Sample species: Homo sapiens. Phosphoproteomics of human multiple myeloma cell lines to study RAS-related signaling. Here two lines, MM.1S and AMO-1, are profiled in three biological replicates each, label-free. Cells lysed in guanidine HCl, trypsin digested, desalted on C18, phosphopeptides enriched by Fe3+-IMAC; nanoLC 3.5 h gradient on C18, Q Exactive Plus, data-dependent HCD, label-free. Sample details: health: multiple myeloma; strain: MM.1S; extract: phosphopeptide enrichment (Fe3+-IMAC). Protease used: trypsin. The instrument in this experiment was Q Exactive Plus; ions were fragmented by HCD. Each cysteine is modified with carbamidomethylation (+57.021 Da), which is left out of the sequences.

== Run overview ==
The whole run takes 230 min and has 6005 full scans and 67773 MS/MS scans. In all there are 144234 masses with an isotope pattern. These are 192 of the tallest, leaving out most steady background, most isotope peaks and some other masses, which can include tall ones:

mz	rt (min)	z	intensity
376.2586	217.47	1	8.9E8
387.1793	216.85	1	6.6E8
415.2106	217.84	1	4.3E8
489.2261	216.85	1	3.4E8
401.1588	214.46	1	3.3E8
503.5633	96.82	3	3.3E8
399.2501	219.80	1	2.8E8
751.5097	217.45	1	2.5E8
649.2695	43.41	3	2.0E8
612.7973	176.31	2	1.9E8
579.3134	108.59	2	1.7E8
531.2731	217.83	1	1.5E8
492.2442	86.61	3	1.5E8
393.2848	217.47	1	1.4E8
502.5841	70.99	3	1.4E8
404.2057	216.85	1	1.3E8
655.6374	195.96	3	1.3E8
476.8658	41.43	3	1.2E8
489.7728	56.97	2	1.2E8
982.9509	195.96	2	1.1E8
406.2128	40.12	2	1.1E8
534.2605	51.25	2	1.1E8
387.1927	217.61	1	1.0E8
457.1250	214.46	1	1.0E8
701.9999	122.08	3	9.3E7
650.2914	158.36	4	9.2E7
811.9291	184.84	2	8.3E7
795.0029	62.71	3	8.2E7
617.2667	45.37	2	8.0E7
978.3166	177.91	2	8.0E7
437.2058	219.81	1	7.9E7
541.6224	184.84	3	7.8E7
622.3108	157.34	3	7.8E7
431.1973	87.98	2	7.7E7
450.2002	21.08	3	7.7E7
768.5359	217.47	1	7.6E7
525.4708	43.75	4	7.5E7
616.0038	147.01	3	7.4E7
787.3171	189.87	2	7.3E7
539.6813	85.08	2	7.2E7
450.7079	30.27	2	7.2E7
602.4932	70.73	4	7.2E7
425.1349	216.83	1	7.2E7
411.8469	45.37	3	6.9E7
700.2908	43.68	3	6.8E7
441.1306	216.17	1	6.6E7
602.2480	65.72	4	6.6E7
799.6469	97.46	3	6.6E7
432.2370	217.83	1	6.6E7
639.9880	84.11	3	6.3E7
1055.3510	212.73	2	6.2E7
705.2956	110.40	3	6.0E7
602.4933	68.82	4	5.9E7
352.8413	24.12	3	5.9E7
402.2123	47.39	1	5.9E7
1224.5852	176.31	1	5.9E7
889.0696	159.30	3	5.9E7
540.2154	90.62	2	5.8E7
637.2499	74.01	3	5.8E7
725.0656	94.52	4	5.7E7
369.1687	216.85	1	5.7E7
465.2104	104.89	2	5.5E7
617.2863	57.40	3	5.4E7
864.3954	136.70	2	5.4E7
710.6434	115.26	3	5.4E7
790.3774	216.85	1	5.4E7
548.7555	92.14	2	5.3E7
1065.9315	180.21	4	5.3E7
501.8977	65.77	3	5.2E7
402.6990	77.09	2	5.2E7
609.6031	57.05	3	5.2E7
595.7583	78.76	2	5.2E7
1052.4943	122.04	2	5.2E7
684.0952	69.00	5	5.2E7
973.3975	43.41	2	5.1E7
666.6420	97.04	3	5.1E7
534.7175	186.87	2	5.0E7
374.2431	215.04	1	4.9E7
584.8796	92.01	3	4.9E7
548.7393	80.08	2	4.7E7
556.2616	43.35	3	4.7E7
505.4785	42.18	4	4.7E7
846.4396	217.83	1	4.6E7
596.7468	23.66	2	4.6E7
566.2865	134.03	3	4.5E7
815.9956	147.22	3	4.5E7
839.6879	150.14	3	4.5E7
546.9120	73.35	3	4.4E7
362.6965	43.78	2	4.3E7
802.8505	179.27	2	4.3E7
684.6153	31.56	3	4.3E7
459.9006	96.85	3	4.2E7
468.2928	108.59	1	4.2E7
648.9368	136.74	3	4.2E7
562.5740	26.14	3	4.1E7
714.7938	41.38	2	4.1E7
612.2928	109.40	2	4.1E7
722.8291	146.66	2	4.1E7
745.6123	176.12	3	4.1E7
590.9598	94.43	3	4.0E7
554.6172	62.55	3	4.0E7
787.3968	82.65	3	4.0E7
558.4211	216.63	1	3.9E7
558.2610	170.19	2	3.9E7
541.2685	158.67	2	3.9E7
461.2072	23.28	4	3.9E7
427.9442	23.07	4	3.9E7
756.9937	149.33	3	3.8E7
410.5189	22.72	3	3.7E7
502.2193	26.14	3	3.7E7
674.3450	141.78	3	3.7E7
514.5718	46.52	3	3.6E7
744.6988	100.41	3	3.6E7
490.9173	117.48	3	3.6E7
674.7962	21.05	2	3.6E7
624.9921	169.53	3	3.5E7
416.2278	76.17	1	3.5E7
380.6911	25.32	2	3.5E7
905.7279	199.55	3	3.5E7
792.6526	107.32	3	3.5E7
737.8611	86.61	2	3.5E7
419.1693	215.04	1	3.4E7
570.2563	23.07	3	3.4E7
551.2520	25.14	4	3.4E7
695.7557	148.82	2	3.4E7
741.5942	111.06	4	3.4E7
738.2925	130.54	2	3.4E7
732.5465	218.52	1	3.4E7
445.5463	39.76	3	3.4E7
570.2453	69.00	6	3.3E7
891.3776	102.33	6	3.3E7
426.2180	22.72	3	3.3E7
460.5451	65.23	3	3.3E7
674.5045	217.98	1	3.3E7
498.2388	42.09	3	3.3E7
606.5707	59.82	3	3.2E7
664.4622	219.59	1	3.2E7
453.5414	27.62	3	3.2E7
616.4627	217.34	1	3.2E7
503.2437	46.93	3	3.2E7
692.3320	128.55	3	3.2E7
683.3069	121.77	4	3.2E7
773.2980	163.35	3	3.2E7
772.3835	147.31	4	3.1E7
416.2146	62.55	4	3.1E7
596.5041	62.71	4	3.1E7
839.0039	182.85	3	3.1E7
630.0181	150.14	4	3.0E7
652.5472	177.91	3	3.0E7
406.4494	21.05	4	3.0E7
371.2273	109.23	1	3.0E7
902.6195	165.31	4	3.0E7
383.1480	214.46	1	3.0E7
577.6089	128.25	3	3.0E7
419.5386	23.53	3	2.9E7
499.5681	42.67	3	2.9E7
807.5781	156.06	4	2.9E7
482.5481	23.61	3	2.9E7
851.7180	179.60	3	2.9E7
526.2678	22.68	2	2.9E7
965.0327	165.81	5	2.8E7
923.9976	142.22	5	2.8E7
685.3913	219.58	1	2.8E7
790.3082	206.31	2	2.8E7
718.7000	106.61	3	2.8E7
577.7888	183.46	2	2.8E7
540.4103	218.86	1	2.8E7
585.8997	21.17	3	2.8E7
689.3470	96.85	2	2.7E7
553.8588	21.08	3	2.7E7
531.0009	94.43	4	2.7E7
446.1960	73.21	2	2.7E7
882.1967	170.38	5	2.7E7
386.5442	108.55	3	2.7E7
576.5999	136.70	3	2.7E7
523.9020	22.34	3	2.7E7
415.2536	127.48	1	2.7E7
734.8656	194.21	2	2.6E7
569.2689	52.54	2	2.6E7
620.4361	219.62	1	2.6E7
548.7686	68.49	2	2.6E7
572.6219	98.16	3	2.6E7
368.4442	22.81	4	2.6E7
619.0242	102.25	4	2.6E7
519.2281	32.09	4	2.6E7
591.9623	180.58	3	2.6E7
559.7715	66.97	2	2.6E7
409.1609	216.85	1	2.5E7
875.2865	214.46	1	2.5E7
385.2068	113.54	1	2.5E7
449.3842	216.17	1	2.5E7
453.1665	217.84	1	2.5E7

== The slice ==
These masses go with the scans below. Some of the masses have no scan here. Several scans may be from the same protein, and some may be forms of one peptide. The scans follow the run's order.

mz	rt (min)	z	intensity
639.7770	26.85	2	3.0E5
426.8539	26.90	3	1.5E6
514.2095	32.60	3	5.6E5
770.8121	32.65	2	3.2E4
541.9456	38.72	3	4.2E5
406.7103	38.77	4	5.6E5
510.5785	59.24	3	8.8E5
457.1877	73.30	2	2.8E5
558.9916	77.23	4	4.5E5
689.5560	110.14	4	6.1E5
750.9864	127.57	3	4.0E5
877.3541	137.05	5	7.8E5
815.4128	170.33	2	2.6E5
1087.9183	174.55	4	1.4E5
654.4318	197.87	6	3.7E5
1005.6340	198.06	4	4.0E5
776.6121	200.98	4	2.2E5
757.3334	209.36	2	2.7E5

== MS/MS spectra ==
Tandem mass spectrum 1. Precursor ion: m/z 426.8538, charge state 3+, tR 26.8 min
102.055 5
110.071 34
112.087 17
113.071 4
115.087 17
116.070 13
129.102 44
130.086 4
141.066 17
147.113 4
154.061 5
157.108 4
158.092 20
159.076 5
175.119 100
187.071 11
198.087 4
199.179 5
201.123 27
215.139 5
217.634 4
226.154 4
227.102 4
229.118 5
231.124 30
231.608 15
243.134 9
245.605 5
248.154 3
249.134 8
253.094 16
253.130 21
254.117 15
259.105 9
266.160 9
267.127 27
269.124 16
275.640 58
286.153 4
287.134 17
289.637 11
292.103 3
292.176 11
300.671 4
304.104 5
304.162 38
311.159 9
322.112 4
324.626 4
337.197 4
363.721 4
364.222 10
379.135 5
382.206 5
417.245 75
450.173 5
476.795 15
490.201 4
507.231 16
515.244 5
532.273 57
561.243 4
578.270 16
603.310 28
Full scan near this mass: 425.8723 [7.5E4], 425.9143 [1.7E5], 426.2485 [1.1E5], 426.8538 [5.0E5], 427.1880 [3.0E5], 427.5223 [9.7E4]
Best match: KHDS[Phospho]GAADLER
Reliability: very strong
From: Huntingtin-interacting protein K (HYPK, Q9NX55)
Peak annotations:
102.055 5 Imm-E
110.071 34 Imm-H
112.087 17 Imm-R-NH3
113.071 4 unknown
115.087 17 unknown
116.070 13 unknown
129.102 44 unknown
130.086 4 unknown
141.066 17 unknown
147.113 4 unknown
154.061 5 unknown
157.108 4 y1-H2O
158.092 20 y1-NH3
159.076 5 internal AD-CO
175.119 100 y1
187.071 11 internal AD
198.087 4 unknown
199.179 5 unknown
201.123 27 internal DL-CO
215.139 5 internal LE-CO
217.634 4 unknown
226.154 4 unknown
227.102 4 unknown
229.118 5 internal DL
231.124 30 unknown
231.608 15 unknown
243.134 9 internal LE
245.605 5 unknown
248.154 3 b2-H2O
249.134 8 b2-NH3
253.094 16 internal HD
253.130 21 unknown
254.117 15 b5-H3PO4^2
259.105 9 unknown
266.160 9 b2
267.127 27 unknown
269.124 16 unknown
275.640 58 unknown
286.153 4 y2-H2O
287.134 17 y2-NH3
289.637 11 b6-H3PO4^2
292.103 3 unknown
292.176 11 unknown
300.671 4 unknown
304.104 5 unknown
304.162 38 y2
311.159 9 unknown
322.112 4 unknown
324.626 4 unknown
337.197 4 unknown
363.721 4 unknown
364.222 10 unknown
379.135 5 unknown
382.206 5 unknown
417.245 75 y3
450.173 5 unknown
476.795 15 unknown
490.201 4 unknown
507.231 16 b5-H3PO4
515.244 5 y4-NH3
532.273 57 y4
561.243 4 unknown
578.270 16 b6-H3PO4
603.310 28 y5

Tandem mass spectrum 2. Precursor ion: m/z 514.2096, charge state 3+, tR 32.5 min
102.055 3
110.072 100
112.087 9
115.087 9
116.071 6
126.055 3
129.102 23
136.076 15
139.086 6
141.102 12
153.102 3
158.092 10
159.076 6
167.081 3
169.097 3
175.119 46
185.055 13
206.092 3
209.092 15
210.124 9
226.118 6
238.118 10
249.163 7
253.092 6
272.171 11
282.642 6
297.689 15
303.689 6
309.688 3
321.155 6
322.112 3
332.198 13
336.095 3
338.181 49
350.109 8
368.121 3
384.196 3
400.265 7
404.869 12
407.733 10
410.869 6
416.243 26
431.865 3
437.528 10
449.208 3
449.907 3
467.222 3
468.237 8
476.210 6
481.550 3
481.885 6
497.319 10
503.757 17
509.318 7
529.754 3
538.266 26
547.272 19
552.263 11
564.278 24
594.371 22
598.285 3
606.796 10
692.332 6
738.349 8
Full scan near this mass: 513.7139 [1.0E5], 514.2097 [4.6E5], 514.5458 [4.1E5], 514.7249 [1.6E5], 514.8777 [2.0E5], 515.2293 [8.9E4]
Best match: DDHS[Phospho]ASRQPEYR
Reliability: very strong
From: Periphilin-1 (PPHLN1, Q8NEY8)
Peak annotations:
102.055 3 Imm-E
110.072 100 Imm-H
112.087 9 Imm-R-NH3
115.087 9 unknown
116.071 6 unknown
126.055 3 unknown
129.102 23 unknown
136.076 15 Imm-Y
139.086 6 unknown
141.102 12 unknown
153.102 3 unknown
158.092 10 y1-NH3
159.076 6 internal AS
167.081 3 unknown
169.097 3 unknown
175.119 46 y1
185.055 13 unknown
206.092 3 unknown
209.092 15 unknown
210.124 9 unknown
226.118 6 internal QP
238.118 10 unknown
249.163 7 unknown
253.092 6 internal DH
272.171 11 unknown
282.642 6 y4^2
297.689 15 unknown
303.689 6 unknown
309.688 3 unknown
321.155 6 y2-NH3
322.112 3 unknown
332.198 13 unknown
336.095 3 unknown
338.181 49 y2
350.109 8 b3-H2O
368.121 3 b3
384.196 3 unknown
400.265 7 unknown
404.869 12 unknown
407.733 10 unknown
410.869 6 unknown
416.243 26 unknown
431.865 3 unknown
437.528 10 y10^3
449.208 3 y3-H2O
449.907 3 unknown
467.222 3 y3
468.237 8 y7^2
476.210 6 unknown
481.550 3 prec-H3PO4^3
481.885 6 prec-H3PO4^3 13C
497.319 10 unknown
503.757 17 y8^2
509.318 7 unknown
529.754 3 unknown
538.266 26 y9-H3PO4^2
547.272 19 unknown
552.263 11 unknown
564.278 24 y4
594.371 22 unknown
598.285 3 unknown
606.796 10 y10-H3PO4^2
692.332 6 y5
738.349 8 unknown

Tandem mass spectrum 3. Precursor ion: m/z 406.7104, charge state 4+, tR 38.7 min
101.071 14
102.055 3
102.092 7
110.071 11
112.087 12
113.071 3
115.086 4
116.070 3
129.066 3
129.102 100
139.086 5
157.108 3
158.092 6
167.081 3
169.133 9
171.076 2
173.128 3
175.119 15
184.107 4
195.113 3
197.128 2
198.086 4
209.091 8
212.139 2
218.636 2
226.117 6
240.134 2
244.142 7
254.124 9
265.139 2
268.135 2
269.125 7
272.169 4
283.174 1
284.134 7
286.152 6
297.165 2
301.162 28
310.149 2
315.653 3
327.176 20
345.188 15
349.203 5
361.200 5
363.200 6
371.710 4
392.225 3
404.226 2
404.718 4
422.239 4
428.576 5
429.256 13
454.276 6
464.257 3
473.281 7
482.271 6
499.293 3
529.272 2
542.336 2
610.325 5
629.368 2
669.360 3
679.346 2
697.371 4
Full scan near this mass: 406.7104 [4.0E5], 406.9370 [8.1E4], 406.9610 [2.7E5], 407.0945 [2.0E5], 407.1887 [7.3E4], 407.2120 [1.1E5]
Best match: DKERPVQSLKTS[Phospho]R
Reliability: strong
Close rivals: DKERPVQSLKT[Phospho]SR (very weak)
Same sequence; the site is what is uncertain.
From: Periphilin-1 (PPHLN1, Q8NEY8)
Peak annotations, assuming the first:
101.071 14 Imm-Q
102.055 3 Imm-E
102.092 7 unknown
110.071 11 unknown
112.087 12 Imm-R-NH3
113.071 3 unknown
115.086 4 unknown
116.070 3 unknown
129.066 3 unknown
129.102 100 unknown
139.086 5 unknown
157.108 3 y1-H2O
158.092 6 y1-NH3
167.081 3 unknown
169.133 9 unknown
171.076 2 unknown
173.128 3 unknown
175.119 15 y1
184.107 4 unknown
195.113 3 unknown
197.128 2 unknown
198.086 4 unknown
209.091 8 unknown
212.139 2 unknown
218.636 2 unknown
226.117 6 b2-H2O
240.134 2 unknown
244.142 7 y2-H3PO4
254.124 9 unknown
265.139 2 b4^2
268.135 2 unknown
269.125 7 unknown
272.169 4 unknown
283.174 1 unknown
284.134 7 unknown
286.152 6 unknown
297.165 2 unknown
301.162 28 unknown
310.149 2 unknown
315.653 3 unknown
327.176 20 unknown
345.188 15 y3-H3PO4
349.203 5 unknown
361.200 5 unknown
363.200 6 b6^2
371.710 4 unknown
392.225 3 unknown
404.226 2 unknown
404.718 4 unknown
422.239 4 unknown
428.576 5 unknown
429.256 13 unknown
454.276 6 unknown
464.257 3 unknown
473.281 7 y4-H3PO4
482.271 6 unknown
499.293 3 y9-H3PO4^2
529.272 2 b4
542.336 2 unknown
610.325 5 unknown
629.368 2 unknown
669.360 3 unknown
679.346 2 unknown
697.371 4 unknown

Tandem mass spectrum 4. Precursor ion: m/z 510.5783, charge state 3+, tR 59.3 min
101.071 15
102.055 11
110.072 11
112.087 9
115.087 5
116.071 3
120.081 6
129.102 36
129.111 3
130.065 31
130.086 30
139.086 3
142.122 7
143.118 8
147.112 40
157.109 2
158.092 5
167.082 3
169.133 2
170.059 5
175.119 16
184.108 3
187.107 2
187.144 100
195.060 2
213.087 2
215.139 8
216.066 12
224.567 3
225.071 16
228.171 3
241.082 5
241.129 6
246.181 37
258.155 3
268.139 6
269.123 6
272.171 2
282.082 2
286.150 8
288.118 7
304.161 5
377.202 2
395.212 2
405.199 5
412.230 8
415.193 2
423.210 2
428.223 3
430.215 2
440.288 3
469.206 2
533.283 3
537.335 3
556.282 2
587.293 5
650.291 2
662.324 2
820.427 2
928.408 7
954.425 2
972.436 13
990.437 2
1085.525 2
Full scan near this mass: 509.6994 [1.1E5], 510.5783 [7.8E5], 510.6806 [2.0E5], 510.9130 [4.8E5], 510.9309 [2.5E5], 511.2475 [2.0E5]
Best match: TLTRTS[Phospho]QETADVK
Reliability: moderate
Close rivals: TLTRT[Phospho]SQETADVK (very weak); TLT[Phospho]RTSQETADVK (very weak); TLTRTSQET[Phospho]ADVK (very weak)
Same sequence; the site is what is uncertain.
From: Nuclear pore complex protein Nup93 (NUP93, Q8N1F7)
Peak annotations, assuming the first:
101.071 15 Imm-Q
102.055 11 Imm-E
110.072 11 unknown
112.087 9 Imm-R-NH3
115.087 5 unknown
116.071 3 unknown
120.081 6 unknown
129.102 36 y1-H2O
129.111 3 unknown
130.065 31 unknown
130.086 30 y1-NH3
139.086 3 unknown
142.122 7 unknown
143.118 8 unknown
147.112 40 y1
157.109 2 unknown
158.092 5 unknown
167.082 3 unknown
169.133 2 unknown
170.059 5 unknown
175.119 16 unknown
184.108 3 unknown
187.107 2 unknown
187.144 100 a2
195.060 2 unknown
213.087 2 unknown
215.139 8 b2
216.066 12 unknown
224.567 3 unknown
225.071 16 unknown
228.171 3 y2-H2O
241.082 5 unknown
241.129 6 unknown
246.181 37 y2
258.155 3 unknown
268.139 6 unknown
269.123 6 unknown
272.171 2 unknown
282.082 2 unknown
286.150 8 unknown
288.118 7 internal TAD
304.161 5 unknown
377.202 2 unknown
395.212 2 unknown
405.199 5 unknown
412.230 8 unknown
415.193 2 unknown
423.210 2 unknown
428.223 3 unknown
430.215 2 y8-H3PO4^2
440.288 3 unknown
469.206 2 unknown
533.283 3 unknown
537.335 3 unknown
556.282 2 unknown
587.293 5 unknown
650.291 2 unknown
662.324 2 unknown
820.427 2 unknown
928.408 7 unknown
954.425 2 unknown
972.436 13 unknown
990.437 2 unknown
1085.525 2 unknown

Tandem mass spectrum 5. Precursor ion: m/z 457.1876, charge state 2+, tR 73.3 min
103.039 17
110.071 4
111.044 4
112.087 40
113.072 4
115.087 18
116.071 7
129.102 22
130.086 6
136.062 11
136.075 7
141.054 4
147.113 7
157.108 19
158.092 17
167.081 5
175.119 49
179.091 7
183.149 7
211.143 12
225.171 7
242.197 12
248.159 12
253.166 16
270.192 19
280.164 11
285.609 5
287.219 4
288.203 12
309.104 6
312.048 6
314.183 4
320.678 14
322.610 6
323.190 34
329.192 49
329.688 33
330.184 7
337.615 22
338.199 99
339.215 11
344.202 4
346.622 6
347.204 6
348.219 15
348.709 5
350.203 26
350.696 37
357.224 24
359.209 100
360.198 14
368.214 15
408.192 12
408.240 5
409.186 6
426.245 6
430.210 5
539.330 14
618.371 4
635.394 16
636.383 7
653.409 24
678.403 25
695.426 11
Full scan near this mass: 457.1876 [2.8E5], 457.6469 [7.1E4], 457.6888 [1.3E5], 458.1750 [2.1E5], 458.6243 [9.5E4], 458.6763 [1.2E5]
Best match: no reliable match

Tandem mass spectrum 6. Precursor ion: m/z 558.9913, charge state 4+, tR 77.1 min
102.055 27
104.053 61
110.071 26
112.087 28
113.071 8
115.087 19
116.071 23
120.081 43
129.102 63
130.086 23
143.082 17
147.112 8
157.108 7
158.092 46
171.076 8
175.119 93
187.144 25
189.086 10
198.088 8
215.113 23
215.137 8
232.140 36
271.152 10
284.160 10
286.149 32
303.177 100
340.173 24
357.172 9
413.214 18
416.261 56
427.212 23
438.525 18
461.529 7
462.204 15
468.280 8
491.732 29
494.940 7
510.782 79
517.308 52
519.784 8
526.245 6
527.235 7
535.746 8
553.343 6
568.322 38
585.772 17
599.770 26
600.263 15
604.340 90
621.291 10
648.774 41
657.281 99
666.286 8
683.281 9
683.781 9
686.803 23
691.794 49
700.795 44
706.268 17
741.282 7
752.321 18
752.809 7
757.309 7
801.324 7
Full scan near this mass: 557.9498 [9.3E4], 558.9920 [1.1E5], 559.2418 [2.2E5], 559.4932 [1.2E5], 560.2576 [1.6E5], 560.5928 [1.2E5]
Best match: RNS[Phospho]YRGHESEDSMSTLAGR
Reliability: very strong
From: Neogenin (NEO1, Q92859)
Peak annotations:
102.055 27 Imm-E
104.053 61 Imm-M
110.071 26 Imm-H
112.087 28 Imm-R-NH3
113.071 8 unknown
115.087 19 unknown
116.071 23 unknown
120.081 43 unknown
129.102 63 unknown
130.086 23 unknown
143.082 17 unknown
147.112 8 unknown
157.108 7 y1-H2O
158.092 46 y1-NH3
171.076 8 internal ST-H2O
175.119 93 y1
187.144 25 internal TL-CO
189.086 10 internal ST
198.088 8 unknown
215.113 23 y2-NH3
215.137 8 internal TL
232.140 36 y2
271.152 10 b2
284.160 10 unknown
286.149 32 y3-NH3
303.177 100 y3
340.173 24 b3-H3PO4
357.172 9 unknown
413.214 18 unknown
416.261 56 y4
427.212 23 b7-H3PO4^2
438.525 18 unknown
461.529 7 unknown
462.204 15 unknown
468.280 8 unknown
491.732 29 b8-H3PO4^2
494.940 7 unknown
510.782 79 unknown
517.308 52 y5
519.784 8 unknown
526.245 6 unknown
527.235 7 unknown
535.746 8 unknown
553.343 6 unknown
568.322 38 unknown
585.772 17 unknown
599.770 26 b10-H3PO4^2
600.263 15 unknown
604.340 90 y6
621.291 10 unknown
648.774 41 unknown
657.281 99 b11-H3PO4^2
666.286 8 unknown
683.281 9 unknown
683.781 9 unknown
686.803 23 unknown
691.794 49 unknown
700.795 44 b12-H3PO4^2
706.268 17 b11^2
741.282 7 unknown
752.321 18 unknown
752.809 7 unknown
757.309 7 b5
801.324 7 unknown

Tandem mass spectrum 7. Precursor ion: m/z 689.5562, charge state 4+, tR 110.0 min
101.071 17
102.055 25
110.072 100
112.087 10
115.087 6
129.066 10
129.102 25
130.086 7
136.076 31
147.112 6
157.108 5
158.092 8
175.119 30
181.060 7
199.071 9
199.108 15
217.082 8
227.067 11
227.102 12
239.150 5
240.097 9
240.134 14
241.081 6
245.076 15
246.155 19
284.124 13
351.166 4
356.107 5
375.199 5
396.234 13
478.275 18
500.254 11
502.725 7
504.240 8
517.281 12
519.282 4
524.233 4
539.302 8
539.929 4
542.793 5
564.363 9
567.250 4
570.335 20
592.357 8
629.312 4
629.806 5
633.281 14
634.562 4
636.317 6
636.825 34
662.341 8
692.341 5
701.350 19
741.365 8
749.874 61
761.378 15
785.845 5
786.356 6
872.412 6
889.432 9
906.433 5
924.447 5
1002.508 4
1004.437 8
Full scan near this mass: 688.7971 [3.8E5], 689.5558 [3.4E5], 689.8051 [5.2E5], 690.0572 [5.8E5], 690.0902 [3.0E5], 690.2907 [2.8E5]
Best match: TT[Phospho]SVRS[Phospho]EAGAHPEGMEGATRPGLQR
Reliability: very weak
Close rivals: TTS[Phospho]VRS[Phospho]EAGAHPEGMEGATRPGLQR (very weak); TT[Phospho]S[Phospho]VRSEAGAHPEGMEGATRPGLQR (very weak); T[Phospho]TSVRS[Phospho]EAGAHPEGMEGATRPGLQR (very weak)
Same sequence; the site is what is uncertain.
From: S-geranylgeranyl-glutathione receptor P2RY8 (P2RY8, Q86VZ1), if the peptide is right
Peak annotations, assuming the first:
101.071 17 Imm-Q
102.055 25 Imm-E
110.072 100 Imm-H
112.087 10 Imm-R-NH3
115.087 6 unknown
129.066 10 unknown
129.102 25 unknown
130.086 7 unknown
136.076 31 unknown
147.112 6 unknown
157.108 5 y1-H2O
158.092 8 y1-NH3
175.119 30 y1
181.060 7 unknown
199.071 9 unknown
199.108 15 unknown
217.082 8 unknown
227.067 11 unknown
227.102 12 unknown
239.150 5 unknown
240.097 9 unknown
240.134 14 unknown
241.081 6 unknown
245.076 15 unknown
246.155 19 unknown
284.124 13 internal PEG
351.166 4 unknown
356.107 5 unknown
375.199 5 unknown
396.234 13 unknown
478.275 18 y9^2
500.254 11 y14^3
502.725 7 unknown
504.240 8 unknown
517.281 12 unknown
519.282 4 unknown
524.233 4 unknown
539.302 8 unknown
539.929 4 unknown
542.793 5 y10^2
564.363 9 unknown
567.250 4 unknown
570.335 20 y5
592.357 8 unknown
629.312 4 unknown
629.806 5 unknown
633.281 14 unknown
634.562 4 unknown
636.317 6 unknown
636.825 34 y12^2
662.341 8 unknown
692.341 5 y13-H2O^2
701.350 19 y13^2
741.365 8 y14-NH3^2
749.874 61 y14^2
761.378 15 unknown
785.845 5 unknown
786.356 6 unknown
872.412 6 unknown
889.432 9 unknown
906.433 5 unknown
924.447 5 unknown
1002.508 4 unknown
1004.437 8 unknown

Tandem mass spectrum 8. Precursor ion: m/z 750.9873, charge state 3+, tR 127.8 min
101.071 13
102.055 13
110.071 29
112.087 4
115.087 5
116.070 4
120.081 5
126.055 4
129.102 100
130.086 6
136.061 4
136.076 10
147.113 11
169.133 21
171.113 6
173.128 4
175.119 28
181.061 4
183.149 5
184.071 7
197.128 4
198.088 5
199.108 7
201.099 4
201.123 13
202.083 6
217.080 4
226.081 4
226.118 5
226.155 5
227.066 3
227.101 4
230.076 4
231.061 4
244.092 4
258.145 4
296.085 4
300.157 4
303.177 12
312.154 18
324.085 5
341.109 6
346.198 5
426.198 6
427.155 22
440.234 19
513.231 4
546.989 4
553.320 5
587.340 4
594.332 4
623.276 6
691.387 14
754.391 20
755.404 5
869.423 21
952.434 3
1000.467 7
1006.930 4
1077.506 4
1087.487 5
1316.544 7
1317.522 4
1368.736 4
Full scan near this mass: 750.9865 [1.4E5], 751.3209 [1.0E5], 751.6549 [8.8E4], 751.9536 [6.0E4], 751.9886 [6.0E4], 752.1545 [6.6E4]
Best match: NSQDIT[Phospho]PVDNSMDSNIHQR
Reliability: moderate
Close rivals: NS[Phospho]QDITPVDNSMDSNIHQR (very weak)
Same sequence; the site is what is uncertain.
From: Neogenin (NEO1, Q92859)
Peak annotations, assuming the first:
101.071 13 Imm-Q
102.055 13 unknown
110.071 29 Imm-H
112.087 4 Imm-R-NH3
115.087 5 unknown
116.070 4 unknown
120.081 5 unknown
126.055 4 unknown
129.102 100 unknown
130.086 6 unknown
136.061 4 unknown
136.076 10 unknown
147.113 11 unknown
169.133 21 unknown
171.113 6 unknown
173.128 4 unknown
175.119 28 y1
181.061 4 unknown
183.149 5 unknown
184.071 7 b2-H2O
197.128 4 unknown
198.088 5 unknown
199.108 7 unknown
201.099 4 unknown
201.123 13 unknown
202.083 6 b2
217.080 4 unknown
226.081 4 unknown
226.118 5 unknown
226.155 5 unknown
227.066 3 unknown
227.101 4 unknown
230.076 4 unknown
231.061 4 unknown
244.092 4 unknown
258.145 4 unknown
296.085 4 unknown
300.157 4 unknown
303.177 12 y2
312.154 18 internal PVD
324.085 5 unknown
341.109 6 unknown
346.198 5 unknown
426.198 6 internal PVDN
427.155 22 b4-H2O
440.234 19 y3
513.231 4 internal PVDNS
546.989 4 unknown
553.320 5 y4
587.340 4 unknown
594.332 4 unknown
623.276 6 unknown
691.387 14 unknown
754.391 20 y6
755.404 5 unknown
869.423 21 y7
952.434 3 b9-H3PO4
1000.467 7 y8
1006.930 4 unknown
1077.506 4 unknown
1087.487 5 y9
1316.544 7 y11
1317.522 4 unknown
1368.736 4 unknown

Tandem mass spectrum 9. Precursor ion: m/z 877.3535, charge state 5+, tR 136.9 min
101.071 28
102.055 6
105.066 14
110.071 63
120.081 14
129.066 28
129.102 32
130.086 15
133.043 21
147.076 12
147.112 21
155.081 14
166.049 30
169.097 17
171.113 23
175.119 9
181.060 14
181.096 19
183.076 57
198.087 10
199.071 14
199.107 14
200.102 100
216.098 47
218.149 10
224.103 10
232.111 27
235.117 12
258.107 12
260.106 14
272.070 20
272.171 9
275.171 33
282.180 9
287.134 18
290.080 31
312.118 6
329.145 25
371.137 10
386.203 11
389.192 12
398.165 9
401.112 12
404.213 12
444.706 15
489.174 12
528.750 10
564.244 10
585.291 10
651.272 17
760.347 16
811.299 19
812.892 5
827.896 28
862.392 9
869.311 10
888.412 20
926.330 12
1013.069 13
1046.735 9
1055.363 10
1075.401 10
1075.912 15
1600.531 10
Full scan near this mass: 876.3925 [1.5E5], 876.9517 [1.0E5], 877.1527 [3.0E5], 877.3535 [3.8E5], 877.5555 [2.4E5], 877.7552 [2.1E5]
Best match: AQECVSQASSPTPPHGYAHQPALMHSES[Phospho]MEEDCSCEGAK picked at isotope +2
Reliability: weak
Close rivals: AQECVSQASSPTPPHGYAHQPALMHS[Phospho]ESMEEDCSCEGAK picked at isotope +2 (very weak)
Same sequence; the site is what is uncertain.
From: Serine/threonine-protein kinase SIK3 (SIK3, Q9Y2K2), if the peptide is right
Peak annotations, assuming the first:
101.071 28 Imm-Q
102.055 6 Imm-E
105.066 14 unknown
110.071 63 Imm-H
120.081 14 unknown
129.066 28 unknown
129.102 32 y1-H2O
130.086 15 y1-NH3
133.043 21 Imm-C(cam)
147.076 12 unknown
147.112 21 y1
155.081 14 unknown
166.049 30 unknown
169.097 17 unknown
171.113 23 unknown
175.119 9 unknown
181.060 14 unknown
181.096 19 unknown
183.076 57 b2-NH3
198.087 10 unknown
199.071 14 unknown
199.107 14 unknown
200.102 100 b2
216.098 47 unknown
218.149 10 y2
224.103 10 unknown
232.111 27 unknown
235.117 12 unknown
258.107 12 internal EGA
260.106 14 unknown
272.070 20 unknown
272.171 9 unknown
275.171 33 y3
282.180 9 internal PAL
287.134 18 internal SQA
290.080 31 unknown
312.118 6 b3-NH3
329.145 25 b3
371.137 10 unknown
386.203 11 y4-H2O
389.192 12 internal PPHG
398.165 9 unknown
401.112 12 unknown
404.213 12 y4
444.706 15 unknown
489.174 12 b4
528.750 10 unknown
564.244 10 y5
585.291 10 unknown
651.272 17 y6
760.347 16 unknown
811.299 19 y7
812.892 5 unknown
827.896 28 unknown
862.392 9 unknown
869.311 10 y15-H3PO4^2
888.412 20 unknown
926.330 12 y8
1013.069 13 unknown
1046.735 9 unknown
1055.363 10 unknown
1075.401 10 unknown
1075.912 15 unknown
1600.531 10 unknown

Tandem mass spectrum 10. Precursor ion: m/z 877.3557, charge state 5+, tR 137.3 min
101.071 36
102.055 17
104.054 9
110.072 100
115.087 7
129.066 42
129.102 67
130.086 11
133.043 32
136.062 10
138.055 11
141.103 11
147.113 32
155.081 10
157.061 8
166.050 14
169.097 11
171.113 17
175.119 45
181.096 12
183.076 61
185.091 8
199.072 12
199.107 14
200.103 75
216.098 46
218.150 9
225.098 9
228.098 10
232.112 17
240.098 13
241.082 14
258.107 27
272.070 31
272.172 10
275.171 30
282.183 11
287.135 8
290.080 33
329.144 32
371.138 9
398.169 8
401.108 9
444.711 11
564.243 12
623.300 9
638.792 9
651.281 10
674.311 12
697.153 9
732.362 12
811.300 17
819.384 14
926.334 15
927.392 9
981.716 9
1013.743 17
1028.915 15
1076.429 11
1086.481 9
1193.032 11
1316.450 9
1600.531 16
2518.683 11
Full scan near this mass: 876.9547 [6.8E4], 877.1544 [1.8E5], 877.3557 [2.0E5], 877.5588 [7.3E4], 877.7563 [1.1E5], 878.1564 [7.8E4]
Best match: AQECVSQASS[Phospho]PTPPHGYAHQPALMHSESMEEDCSCEGAK picked at isotope +2
Reliability: very weak
Close rivals: AQECVSQASSPTPPHGYAHQPALMHSES[Phospho]MEEDCSCEGAK picked at isotope +2 (very weak); AQECVS[Phospho]QASSPTPPHGYAHQPALMHSESMEEDCSCEGAK picked at isotope +2 (very weak); AQECVSQASSPTPPHGYAHQPALMHS[Phospho]ESMEEDCSCEGAK picked at isotope +2 (very weak)
Same sequence; the site is what is uncertain.
From: Serine/threonine-protein kinase SIK3 (SIK3, Q9Y2K2), if the peptide is right
Peak annotations, assuming the first:
101.071 36 Imm-Q
102.055 17 Imm-E
104.054 9 Imm-M
110.072 100 Imm-H
115.087 7 unknown
129.066 42 unknown
129.102 67 y1-H2O
130.086 11 y1-NH3
133.043 32 Imm-C(cam)
136.062 10 unknown
138.055 11 unknown
141.103 11 unknown
147.113 32 y1
155.081 10 unknown
157.061 8 unknown
166.050 14 unknown
169.097 11 unknown
171.113 17 unknown
175.119 45 unknown
181.096 12 unknown
183.076 61 b2-NH3
185.091 8 unknown
199.072 12 unknown
199.107 14 unknown
200.103 75 b2
216.098 46 unknown
218.150 9 y2
225.098 9 unknown
228.098 10 unknown
232.112 17 unknown
240.098 13 internal EGA-H2O
241.082 14 unknown
258.107 27 internal EGA
272.070 31 unknown
272.172 10 unknown
275.171 30 y3
282.183 11 internal PAL
287.135 8 internal SQA
290.080 33 unknown
329.144 32 b3
371.138 9 unknown
398.169 8 unknown
401.108 9 unknown
444.711 11 unknown
564.243 12 y5
623.300 9 unknown
638.792 9 unknown
651.281 10 y6
674.311 12 unknown
697.153 9 unknown
732.362 12 unknown
811.300 17 y7
819.384 14 unknown
926.334 15 y8
927.392 9 unknown
981.716 9 unknown
1013.743 17 unknown
1028.915 15 unknown
1076.429 11 unknown
1086.481 9 unknown
1193.032 11 unknown
1316.450 9 unknown
1600.531 16 unknown
2518.683 11 unknown

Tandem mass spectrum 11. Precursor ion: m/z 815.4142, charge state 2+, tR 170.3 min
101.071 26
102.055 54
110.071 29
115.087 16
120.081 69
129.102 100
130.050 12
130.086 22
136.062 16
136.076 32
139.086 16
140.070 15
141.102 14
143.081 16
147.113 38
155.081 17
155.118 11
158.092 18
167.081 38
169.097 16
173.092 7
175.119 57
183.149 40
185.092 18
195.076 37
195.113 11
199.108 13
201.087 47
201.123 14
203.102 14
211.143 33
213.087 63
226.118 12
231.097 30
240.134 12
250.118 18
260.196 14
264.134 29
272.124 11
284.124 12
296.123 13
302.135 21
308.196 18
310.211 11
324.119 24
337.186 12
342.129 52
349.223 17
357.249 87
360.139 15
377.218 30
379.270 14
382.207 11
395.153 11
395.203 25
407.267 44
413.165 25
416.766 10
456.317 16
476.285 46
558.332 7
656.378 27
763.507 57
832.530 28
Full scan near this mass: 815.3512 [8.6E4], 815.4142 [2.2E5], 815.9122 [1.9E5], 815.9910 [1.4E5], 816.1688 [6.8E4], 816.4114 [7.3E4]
Best match: ETEAAPTS[Phospho]PPIVPLK
Reliability: very strong
From: KAT8 regulatory NSL complex subunit 1 (KANSL1, Q7Z3B3)
Peak annotations:
101.071 26 unknown
102.055 54 a1
110.071 29 unknown
115.087 16 unknown
120.081 69 unknown
129.102 100 y1-H2O
130.050 12 unknown
130.086 22 y1-NH3
136.062 16 unknown
136.076 32 unknown
139.086 16 unknown
140.070 15 unknown
141.102 14 unknown
143.081 16 unknown
147.113 38 y1
155.081 17 unknown
155.118 11 unknown
158.092 18 unknown
167.081 38 unknown
169.097 16 unknown
173.092 7 unknown
175.119 57 unknown
183.149 40 unknown
185.092 18 unknown
195.076 37 unknown
195.113 11 unknown
199.108 13 unknown
201.087 47 unknown
201.123 14 unknown
203.102 14 a2
211.143 33 unknown
213.087 63 b2-H2O
226.118 12 unknown
231.097 30 b2
240.134 12 internal AAP
250.118 18 unknown
260.196 14 y2
264.134 29 unknown
272.124 11 internal EAA
284.124 12 internal TEA-H2O
296.123 13 unknown
302.135 21 internal TEA
308.196 18 internal PPI
310.211 11 internal PIV
324.119 24 unknown
337.186 12 unknown
342.129 52 b3-H2O
349.223 17 unknown
357.249 87 y3
360.139 15 b3
377.218 30 unknown
379.270 14 unknown
382.207 11 unknown
395.153 11 unknown
395.203 25 unknown
407.267 44 internal PPIV
413.165 25 b4-H2O
416.766 10 y8-H3PO4^2
456.317 16 y4
476.285 46 unknown
558.332 7 unknown
656.378 27 unknown
763.507 57 y7
832.530 28 y8-H3PO4

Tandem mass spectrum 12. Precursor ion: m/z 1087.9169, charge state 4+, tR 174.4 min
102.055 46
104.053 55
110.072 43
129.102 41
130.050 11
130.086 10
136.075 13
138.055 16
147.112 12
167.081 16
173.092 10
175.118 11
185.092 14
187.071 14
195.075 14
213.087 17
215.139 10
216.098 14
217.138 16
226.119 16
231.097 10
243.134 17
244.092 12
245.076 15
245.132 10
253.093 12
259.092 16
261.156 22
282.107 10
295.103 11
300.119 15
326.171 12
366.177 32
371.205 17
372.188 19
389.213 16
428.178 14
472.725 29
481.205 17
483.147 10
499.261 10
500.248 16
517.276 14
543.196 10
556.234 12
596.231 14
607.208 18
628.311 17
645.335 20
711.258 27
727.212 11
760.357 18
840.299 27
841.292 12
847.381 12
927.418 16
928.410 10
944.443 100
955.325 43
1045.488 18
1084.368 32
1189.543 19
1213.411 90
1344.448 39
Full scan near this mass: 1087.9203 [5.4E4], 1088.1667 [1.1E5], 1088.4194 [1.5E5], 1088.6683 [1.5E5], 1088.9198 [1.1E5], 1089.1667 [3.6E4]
Best match: DLHDDDEDEEMLETADGES[Phospho]MNTEESNQGSTPSDQQQNK
Reliability: very weak
Close rivals: DLHDDDEDEEMLET[Phospho]ADGESMNTEESNQGSTPSDQQQNK (very weak); DLHDDDEDEEMLETADGESMNTEES[Phospho]NQGSTPSDQQQNK (very weak); DLHDDDEDEEMLETADGESMNT[Phospho]EESNQGSTPSDQQQNK (very weak)
Same sequence; the site is what is uncertain.
From: Protein phosphatase inhibitor 2 (PPP1R2, P41236) (or a close relative)
Peak annotations, assuming the first:
102.055 46 Imm-E
104.053 55 Imm-M
110.072 43 Imm-H
129.102 41 y1-H2O
130.050 11 unknown
130.086 10 y1-NH3
136.075 13 unknown
138.055 16 unknown
147.112 12 y1
167.081 16 internal PS-H2O
173.092 10 internal TA
175.118 11 unknown
185.092 14 internal PS
187.071 14 internal AD
195.075 14 unknown
213.087 17 internal ET-H2O
215.139 10 internal LE-CO
216.098 14 internal NT
217.138 16 internal ML-CO
226.119 16 unknown
231.097 10 internal ET
243.134 17 internal LE
244.092 12 internal DQ
245.076 15 internal DE
245.132 10 internal ML
253.093 12 internal HD
259.092 16 internal EE
261.156 22 y2
282.107 10 internal PSD-H2O
295.103 11 unknown
300.119 15 internal PSD
326.171 12 unknown
366.177 32 b3
371.205 17 y3-H2O
372.188 19 y3-NH3
389.213 16 y3
428.178 14 internal PSDQ
472.725 29 y8^2
481.205 17 b4
483.147 10 internal HDDD
499.261 10 y4-H2O
500.248 16 y4-NH3
517.276 14 y4
543.196 10 unknown
556.234 12 internal PSDQQ
596.231 14 b5
607.208 18 b10^2
628.311 17 unknown
645.335 20 y5
711.258 27 b6
727.212 11 unknown
760.357 18 y6
840.299 27 b7
841.292 12 unknown
847.381 12 y7
927.418 16 y8-NH3
928.410 10 unknown
944.443 100 y8
955.325 43 b8
1045.488 18 y9
1084.368 32 b9
1189.543 19 y11
1213.411 90 b10
1344.448 39 b11

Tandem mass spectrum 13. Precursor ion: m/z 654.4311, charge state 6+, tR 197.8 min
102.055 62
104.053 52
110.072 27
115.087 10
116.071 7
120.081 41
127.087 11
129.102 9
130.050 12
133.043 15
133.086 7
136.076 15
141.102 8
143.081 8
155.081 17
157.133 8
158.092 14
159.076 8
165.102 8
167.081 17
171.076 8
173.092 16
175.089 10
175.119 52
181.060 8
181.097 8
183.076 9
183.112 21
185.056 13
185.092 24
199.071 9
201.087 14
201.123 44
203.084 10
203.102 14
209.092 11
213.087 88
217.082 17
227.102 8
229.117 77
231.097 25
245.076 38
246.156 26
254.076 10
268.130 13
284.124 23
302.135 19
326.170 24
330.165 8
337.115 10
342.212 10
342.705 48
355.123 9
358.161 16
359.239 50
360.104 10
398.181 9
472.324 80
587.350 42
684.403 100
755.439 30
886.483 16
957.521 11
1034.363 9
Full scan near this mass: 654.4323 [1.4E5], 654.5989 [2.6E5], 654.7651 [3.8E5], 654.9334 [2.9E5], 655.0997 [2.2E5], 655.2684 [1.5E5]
Best match: IDEPST[Phospho]PYHSMMGDDEDACSDTEATEAMAPDILAR
Reliability: weak
Close rivals: IDEPSTPYHS[Phospho]MMGDDEDACSDTEATEAMAPDILAR (very weak); IDEPS[Phospho]TPYHSMMGDDEDACSDTEATEAMAPDILAR (very weak)
Same sequence; the site is what is uncertain.
From: Protein phosphatase inhibitor 2 (PPP1R2, P41236), if the peptide is right
Peak annotations, assuming the first:
102.055 62 Imm-E
104.053 52 Imm-M
110.072 27 Imm-H
115.087 10 unknown
116.071 7 unknown
120.081 41 unknown
127.087 11 unknown
129.102 9 unknown
130.050 12 unknown
133.043 15 Imm-C(cam)
133.086 7 unknown
136.076 15 Imm-Y
141.102 8 unknown
143.081 8 unknown
155.081 17 internal AT-H2O
157.133 8 unknown
158.092 14 y1-NH3
159.076 8 unknown
165.102 8 unknown
167.081 17 internal PS-H2O
171.076 8 unknown
173.092 16 internal AT
175.089 10 internal AM-CO
175.119 52 y1
181.060 8 unknown
181.097 8 unknown
183.076 9 internal EA-H2O
183.112 21 unknown
185.056 13 unknown
185.092 24 internal PS
199.071 9 internal DT-H2O
201.087 14 internal EA
201.123 44 a2
203.084 10 internal AM
203.102 14 internal TE-CO
209.092 11 internal EP-H2O
213.087 88 internal PD
217.082 17 internal DT
227.102 8 internal EP
229.117 77 b2
231.097 25 internal TE
245.076 38 internal DE
246.156 26 y2
254.076 10 unknown
268.130 13 unknown
284.124 23 internal APD
302.135 19 internal TEA
326.170 24 internal PDI
330.165 8 a3
337.115 10 unknown
342.212 10 y3-NH3
342.705 48 y6^2
355.123 9 unknown
358.161 16 b3
359.239 50 y3
360.104 10 internal DDE
398.181 9 internal PYH
472.324 80 y4
587.350 42 y5
684.403 100 y6
755.439 30 y7
886.483 16 y8
957.521 11 y9
1034.363 9 unknown

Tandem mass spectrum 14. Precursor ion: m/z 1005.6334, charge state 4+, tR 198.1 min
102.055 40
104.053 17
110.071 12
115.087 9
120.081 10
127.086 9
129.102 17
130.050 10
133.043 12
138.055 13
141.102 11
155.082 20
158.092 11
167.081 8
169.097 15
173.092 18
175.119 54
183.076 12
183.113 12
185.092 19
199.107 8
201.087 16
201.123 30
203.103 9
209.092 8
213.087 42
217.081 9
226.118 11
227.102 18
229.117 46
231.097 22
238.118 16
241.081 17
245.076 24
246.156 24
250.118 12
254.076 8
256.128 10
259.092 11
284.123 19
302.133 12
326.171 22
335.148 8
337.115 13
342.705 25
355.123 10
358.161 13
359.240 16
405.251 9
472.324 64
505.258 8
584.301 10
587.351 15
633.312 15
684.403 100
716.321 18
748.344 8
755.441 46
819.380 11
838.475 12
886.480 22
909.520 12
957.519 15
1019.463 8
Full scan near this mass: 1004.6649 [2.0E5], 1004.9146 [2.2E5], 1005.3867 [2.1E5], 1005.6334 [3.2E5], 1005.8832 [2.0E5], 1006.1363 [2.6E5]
Best match: IDEPST[Phospho]PYHS[Phospho]M[Oxidation]MGDDEDACSDTEATEAMAPDILAR picked at isotope +2
Reliability: very weak
Close rivals: IDEPS[Phospho]T[Phospho]PYHSM[Oxidation]MGDDEDACSDTEATEAMAPDILAR picked at isotope +2 (very weak); IDEPS[Phospho]T[Phospho]PYHSMM[Oxidation]GDDEDACSDTEATEAMAPDILAR picked at isotope +2 (very weak); IDEPST[Phospho]PYHSM[Oxidation]MGDDEDACS[Phospho]DTEATEAMAPDILAR picked at isotope +2 (very weak)
Same sequence; the site is what is uncertain.
From: Protein phosphatase inhibitor 2 (PPP1R2, P41236), if the peptide is right
Peak annotations, assuming the first:
102.055 40 Imm-E
104.053 17 Imm-M
110.071 12 Imm-H
115.087 9 unknown
120.081 10 unknown
127.086 9 unknown
129.102 17 unknown
130.050 10 unknown
133.043 12 Imm-C(cam)
138.055 13 unknown
141.102 11 internal AP-CO
155.082 20 internal AT-H2O
158.092 11 y1-NH3
167.081 8 internal PS-H2O
169.097 15 internal AP
173.092 18 internal AT
175.119 54 y1
183.076 12 internal EA-H2O
183.113 12 unknown
185.092 19 internal PS
199.107 8 internal EP-CO
201.087 16 internal EA
201.123 30 a2
203.103 9 internal TE-CO
209.092 8 internal EP-H2O
213.087 42 internal PD
217.081 9 internal DT
226.118 11 unknown
227.102 18 internal EP
229.117 46 b2
231.097 22 internal TE
238.118 16 unknown
241.081 17 unknown
245.076 24 internal DE
246.156 24 y2
250.118 12 unknown
254.076 8 unknown
256.128 10 unknown
259.092 11 unknown
284.123 19 internal APD
302.133 12 internal TEA
326.171 22 internal PDI
335.148 8 unknown
337.115 13 unknown
342.705 25 y6^2
355.123 10 unknown
358.161 13 b3
359.240 16 y3
405.251 9 unknown
472.324 64 y4
505.258 8 unknown
584.301 10 unknown
587.351 15 y5
633.312 15 unknown
684.403 100 y6
716.321 18 unknown
748.344 8 unknown
755.441 46 y7
819.380 11 unknown
838.475 12 unknown
886.480 22 y8
909.520 12 unknown
957.519 15 y9
1019.463 8 unknown

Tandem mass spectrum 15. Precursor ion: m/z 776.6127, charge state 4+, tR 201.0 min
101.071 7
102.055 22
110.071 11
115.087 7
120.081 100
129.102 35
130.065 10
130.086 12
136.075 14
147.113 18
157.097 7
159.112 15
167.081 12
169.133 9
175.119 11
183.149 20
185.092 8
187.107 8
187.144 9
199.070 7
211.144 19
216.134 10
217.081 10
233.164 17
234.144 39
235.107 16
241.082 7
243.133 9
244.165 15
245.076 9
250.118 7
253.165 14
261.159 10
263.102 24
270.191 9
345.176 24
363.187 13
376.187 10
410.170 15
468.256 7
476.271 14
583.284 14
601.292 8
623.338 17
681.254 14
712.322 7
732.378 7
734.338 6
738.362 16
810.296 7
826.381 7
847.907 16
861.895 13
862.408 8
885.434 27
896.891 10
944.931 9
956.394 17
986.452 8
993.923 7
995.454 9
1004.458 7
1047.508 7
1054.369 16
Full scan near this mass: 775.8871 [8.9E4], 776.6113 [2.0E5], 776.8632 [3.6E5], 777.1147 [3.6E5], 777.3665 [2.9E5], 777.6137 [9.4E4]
Best match: IRS[Phospho]EDEEDLGNARPSAPSTLFDFLESK
Reliability: very strong
From: Tudor domain-containing protein 3 (TDRD3, Q9H7E2)
Peak annotations:
101.071 7 unknown
102.055 22 Imm-E
110.071 11 unknown
115.087 7 unknown
120.081 100 Imm-F
129.102 35 y1-H2O
130.065 10 unknown
130.086 12 y1-NH3
136.075 14 unknown
147.113 18 y1
157.097 7 internal PS-CO
159.112 15 unknown
167.081 12 internal PS-H2O
169.133 9 unknown
175.119 11 unknown
183.149 20 unknown
185.092 8 internal PS
187.107 8 unknown
187.144 9 unknown
199.070 7 internal ES-H2O
211.144 19 unknown
216.134 10 y2-H2O
217.081 10 internal ES
233.164 17 internal LF-CO
234.144 39 y2
235.107 16 internal FD-CO
241.082 7 unknown
243.133 9 internal LE
244.165 15 unknown
245.076 9 internal ED
250.118 7 unknown
253.165 14 b2-NH3
261.159 10 internal LF
263.102 24 internal FD
270.191 9 b2
345.176 24 y3-H2O
363.187 13 y3
376.187 10 internal LFD
410.170 15 internal FDF
468.256 7 b4-H3PO4
476.271 14 y4
583.284 14 b5-H3PO4
601.292 8 unknown
623.338 17 y5
681.254 14 b5
712.322 7 b6-H3PO4
732.378 7 unknown
734.338 6 b13-H3PO4^2
738.362 16 y6
810.296 7 b6
826.381 7 b15-H3PO4^2
847.907 16 unknown
861.895 13 b16-H3PO4^2
862.408 8 unknown
885.434 27 y7
896.891 10 unknown
944.931 9 unknown
956.394 17 b8-H3PO4
986.452 8 b26^3
993.923 7 b18-H2O^2
995.454 9 unknown
1004.458 7 unknown
1047.508 7 unknown
1054.369 16 b8

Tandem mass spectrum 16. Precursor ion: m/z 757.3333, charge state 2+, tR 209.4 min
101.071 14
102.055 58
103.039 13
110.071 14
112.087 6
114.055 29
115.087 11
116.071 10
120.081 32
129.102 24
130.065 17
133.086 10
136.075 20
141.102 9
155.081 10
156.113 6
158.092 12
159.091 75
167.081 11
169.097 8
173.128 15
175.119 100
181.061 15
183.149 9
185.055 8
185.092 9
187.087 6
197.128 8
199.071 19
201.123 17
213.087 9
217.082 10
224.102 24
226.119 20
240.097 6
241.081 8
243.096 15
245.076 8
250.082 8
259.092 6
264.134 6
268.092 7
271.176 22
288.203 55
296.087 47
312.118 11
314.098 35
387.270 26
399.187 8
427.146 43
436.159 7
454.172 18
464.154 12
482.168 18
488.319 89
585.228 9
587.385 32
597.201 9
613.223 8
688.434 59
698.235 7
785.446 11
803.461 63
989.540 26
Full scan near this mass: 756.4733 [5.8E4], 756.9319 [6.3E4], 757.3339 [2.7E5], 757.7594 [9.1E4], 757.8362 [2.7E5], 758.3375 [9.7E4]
Best match: [Acetyl]-AES[Phospho]DWDTVTVLR
Reliability: very strong
From: Endothelial differentiation-related factor 1 (EDF1, O60869)
Peak annotations:
101.071 14 unknown
102.055 58 Imm-E
103.039 13 unknown
110.071 14 unknown
112.087 6 Imm-R-NH3
114.055 29 b1
115.087 11 unknown
116.071 10 unknown
120.081 32 unknown
129.102 24 unknown
130.065 17 unknown
133.086 10 unknown
136.075 20 unknown
141.102 9 unknown
155.081 10 unknown
156.113 6 unknown
158.092 12 y1-NH3
159.091 75 Imm-W
167.081 11 unknown
169.097 8 unknown
173.128 15 internal TV-CO
175.119 100 y1
181.061 15 unknown
183.149 9 unknown
185.055 8 unknown
185.092 9 unknown
187.087 6 unknown
197.128 8 unknown
199.071 19 internal DT-H2O
201.123 17 internal TV
213.087 9 unknown
217.082 10 internal DT
224.102 24 unknown
226.119 20 unknown
240.097 6 unknown
241.081 8 unknown
243.096 15 b2
245.076 8 unknown
250.082 8 unknown
259.092 6 unknown
264.134 6 unknown
268.092 7 unknown
271.176 22 y2-NH3
288.203 55 y2
296.087 47 unknown
312.118 11 b3-H3PO4
314.098 35 unknown
387.270 26 y3
399.187 8 unknown
427.146 43 b4-H3PO4
436.159 7 unknown
454.172 18 unknown
464.154 12 unknown
482.168 18 unknown
488.319 89 y4
585.228 9 unknown
587.385 32 y5
597.201 9 unknown
613.223 8 b5-H3PO4
688.434 59 y6
698.235 7 unknown
785.446 11 y7-H2O
803.461 63 y7
989.540 26 y8

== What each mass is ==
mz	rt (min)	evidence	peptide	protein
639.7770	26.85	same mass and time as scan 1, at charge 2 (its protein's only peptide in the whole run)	KHDS[Phospho]GAADLER	HYPK (rests on one peptide)
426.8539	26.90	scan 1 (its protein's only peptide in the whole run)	KHDS[Phospho]GAADLER	HYPK (rests on one peptide)
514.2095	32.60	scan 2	DDHS[Phospho]ASRQPEYR	PPHLN1
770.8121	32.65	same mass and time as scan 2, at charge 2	DDHS[Phospho]ASRQPEYR	PPHLN1
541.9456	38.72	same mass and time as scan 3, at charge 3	DKERPVQSLKTS[Phospho]R (site uncertain)	PPHLN1
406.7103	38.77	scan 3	DKERPVQSLKTS[Phospho]R (site uncertain)	PPHLN1
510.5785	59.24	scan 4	TLTRTS[Phospho]QETADVK (site uncertain)	NUP93
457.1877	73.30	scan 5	not assigned	-
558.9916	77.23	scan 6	RNS[Phospho]YRGHESEDSMSTLAGR	NEO1
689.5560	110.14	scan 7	TT[Phospho]SVRS[Phospho]EAGAHPEGMEGATRPGLQR (only a guess)	P2RY8, if the peptide is right
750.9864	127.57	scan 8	NSQDIT[Phospho]PVDNSMDSNIHQR (site uncertain)	NEO1
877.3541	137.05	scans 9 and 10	AQECVSQASSPTPPHGYAHQPALMHSES[Phospho]MEEDCSCEGAK picked at isotope +2 (uncertain)	SIK3, if the peptide is right
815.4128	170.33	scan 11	ETEAAPTS[Phospho]PPIVPLK	KANSL1
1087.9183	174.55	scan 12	DLHDDDEDEEMLETADGES[Phospho]MNTEESNQGSTPSDQQQNK (site uncertain)	PPP1R2 (or a close relative)
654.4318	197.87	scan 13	IDEPST[Phospho]PYHSMMGDDEDACSDTEATEAMAPDILAR (only a guess)	PPP1R2, if the peptide is right
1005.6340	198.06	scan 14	IDEPST[Phospho]PYHS[Phospho]M[Oxidation]MGDDEDACSDTEATEAMAPDILAR picked at isotope +2 (only a guess)	PPP1R2, if the peptide is right
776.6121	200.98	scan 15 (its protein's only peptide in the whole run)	IRS[Phospho]EDEEDLGNARPSAPSTLFDFLESK	TDRD3 (rests on one peptide)
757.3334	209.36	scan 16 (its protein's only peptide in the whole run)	[Acetyl]-AES[Phospho]DWDTVTVLR	EDF1 (rests on one peptide)

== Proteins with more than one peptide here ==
- Scans 2 and 3: 2 peptides of Periphilin-1 (PPHLN1, Q8NEY8). These scans cover residues 89-100 and 190-202 of its 458 residues.
- Scans 6 and 8: 2 peptides of Neogenin (NEO1, Q92859). These scans cover residues 1193-1230 of its 1461 residues.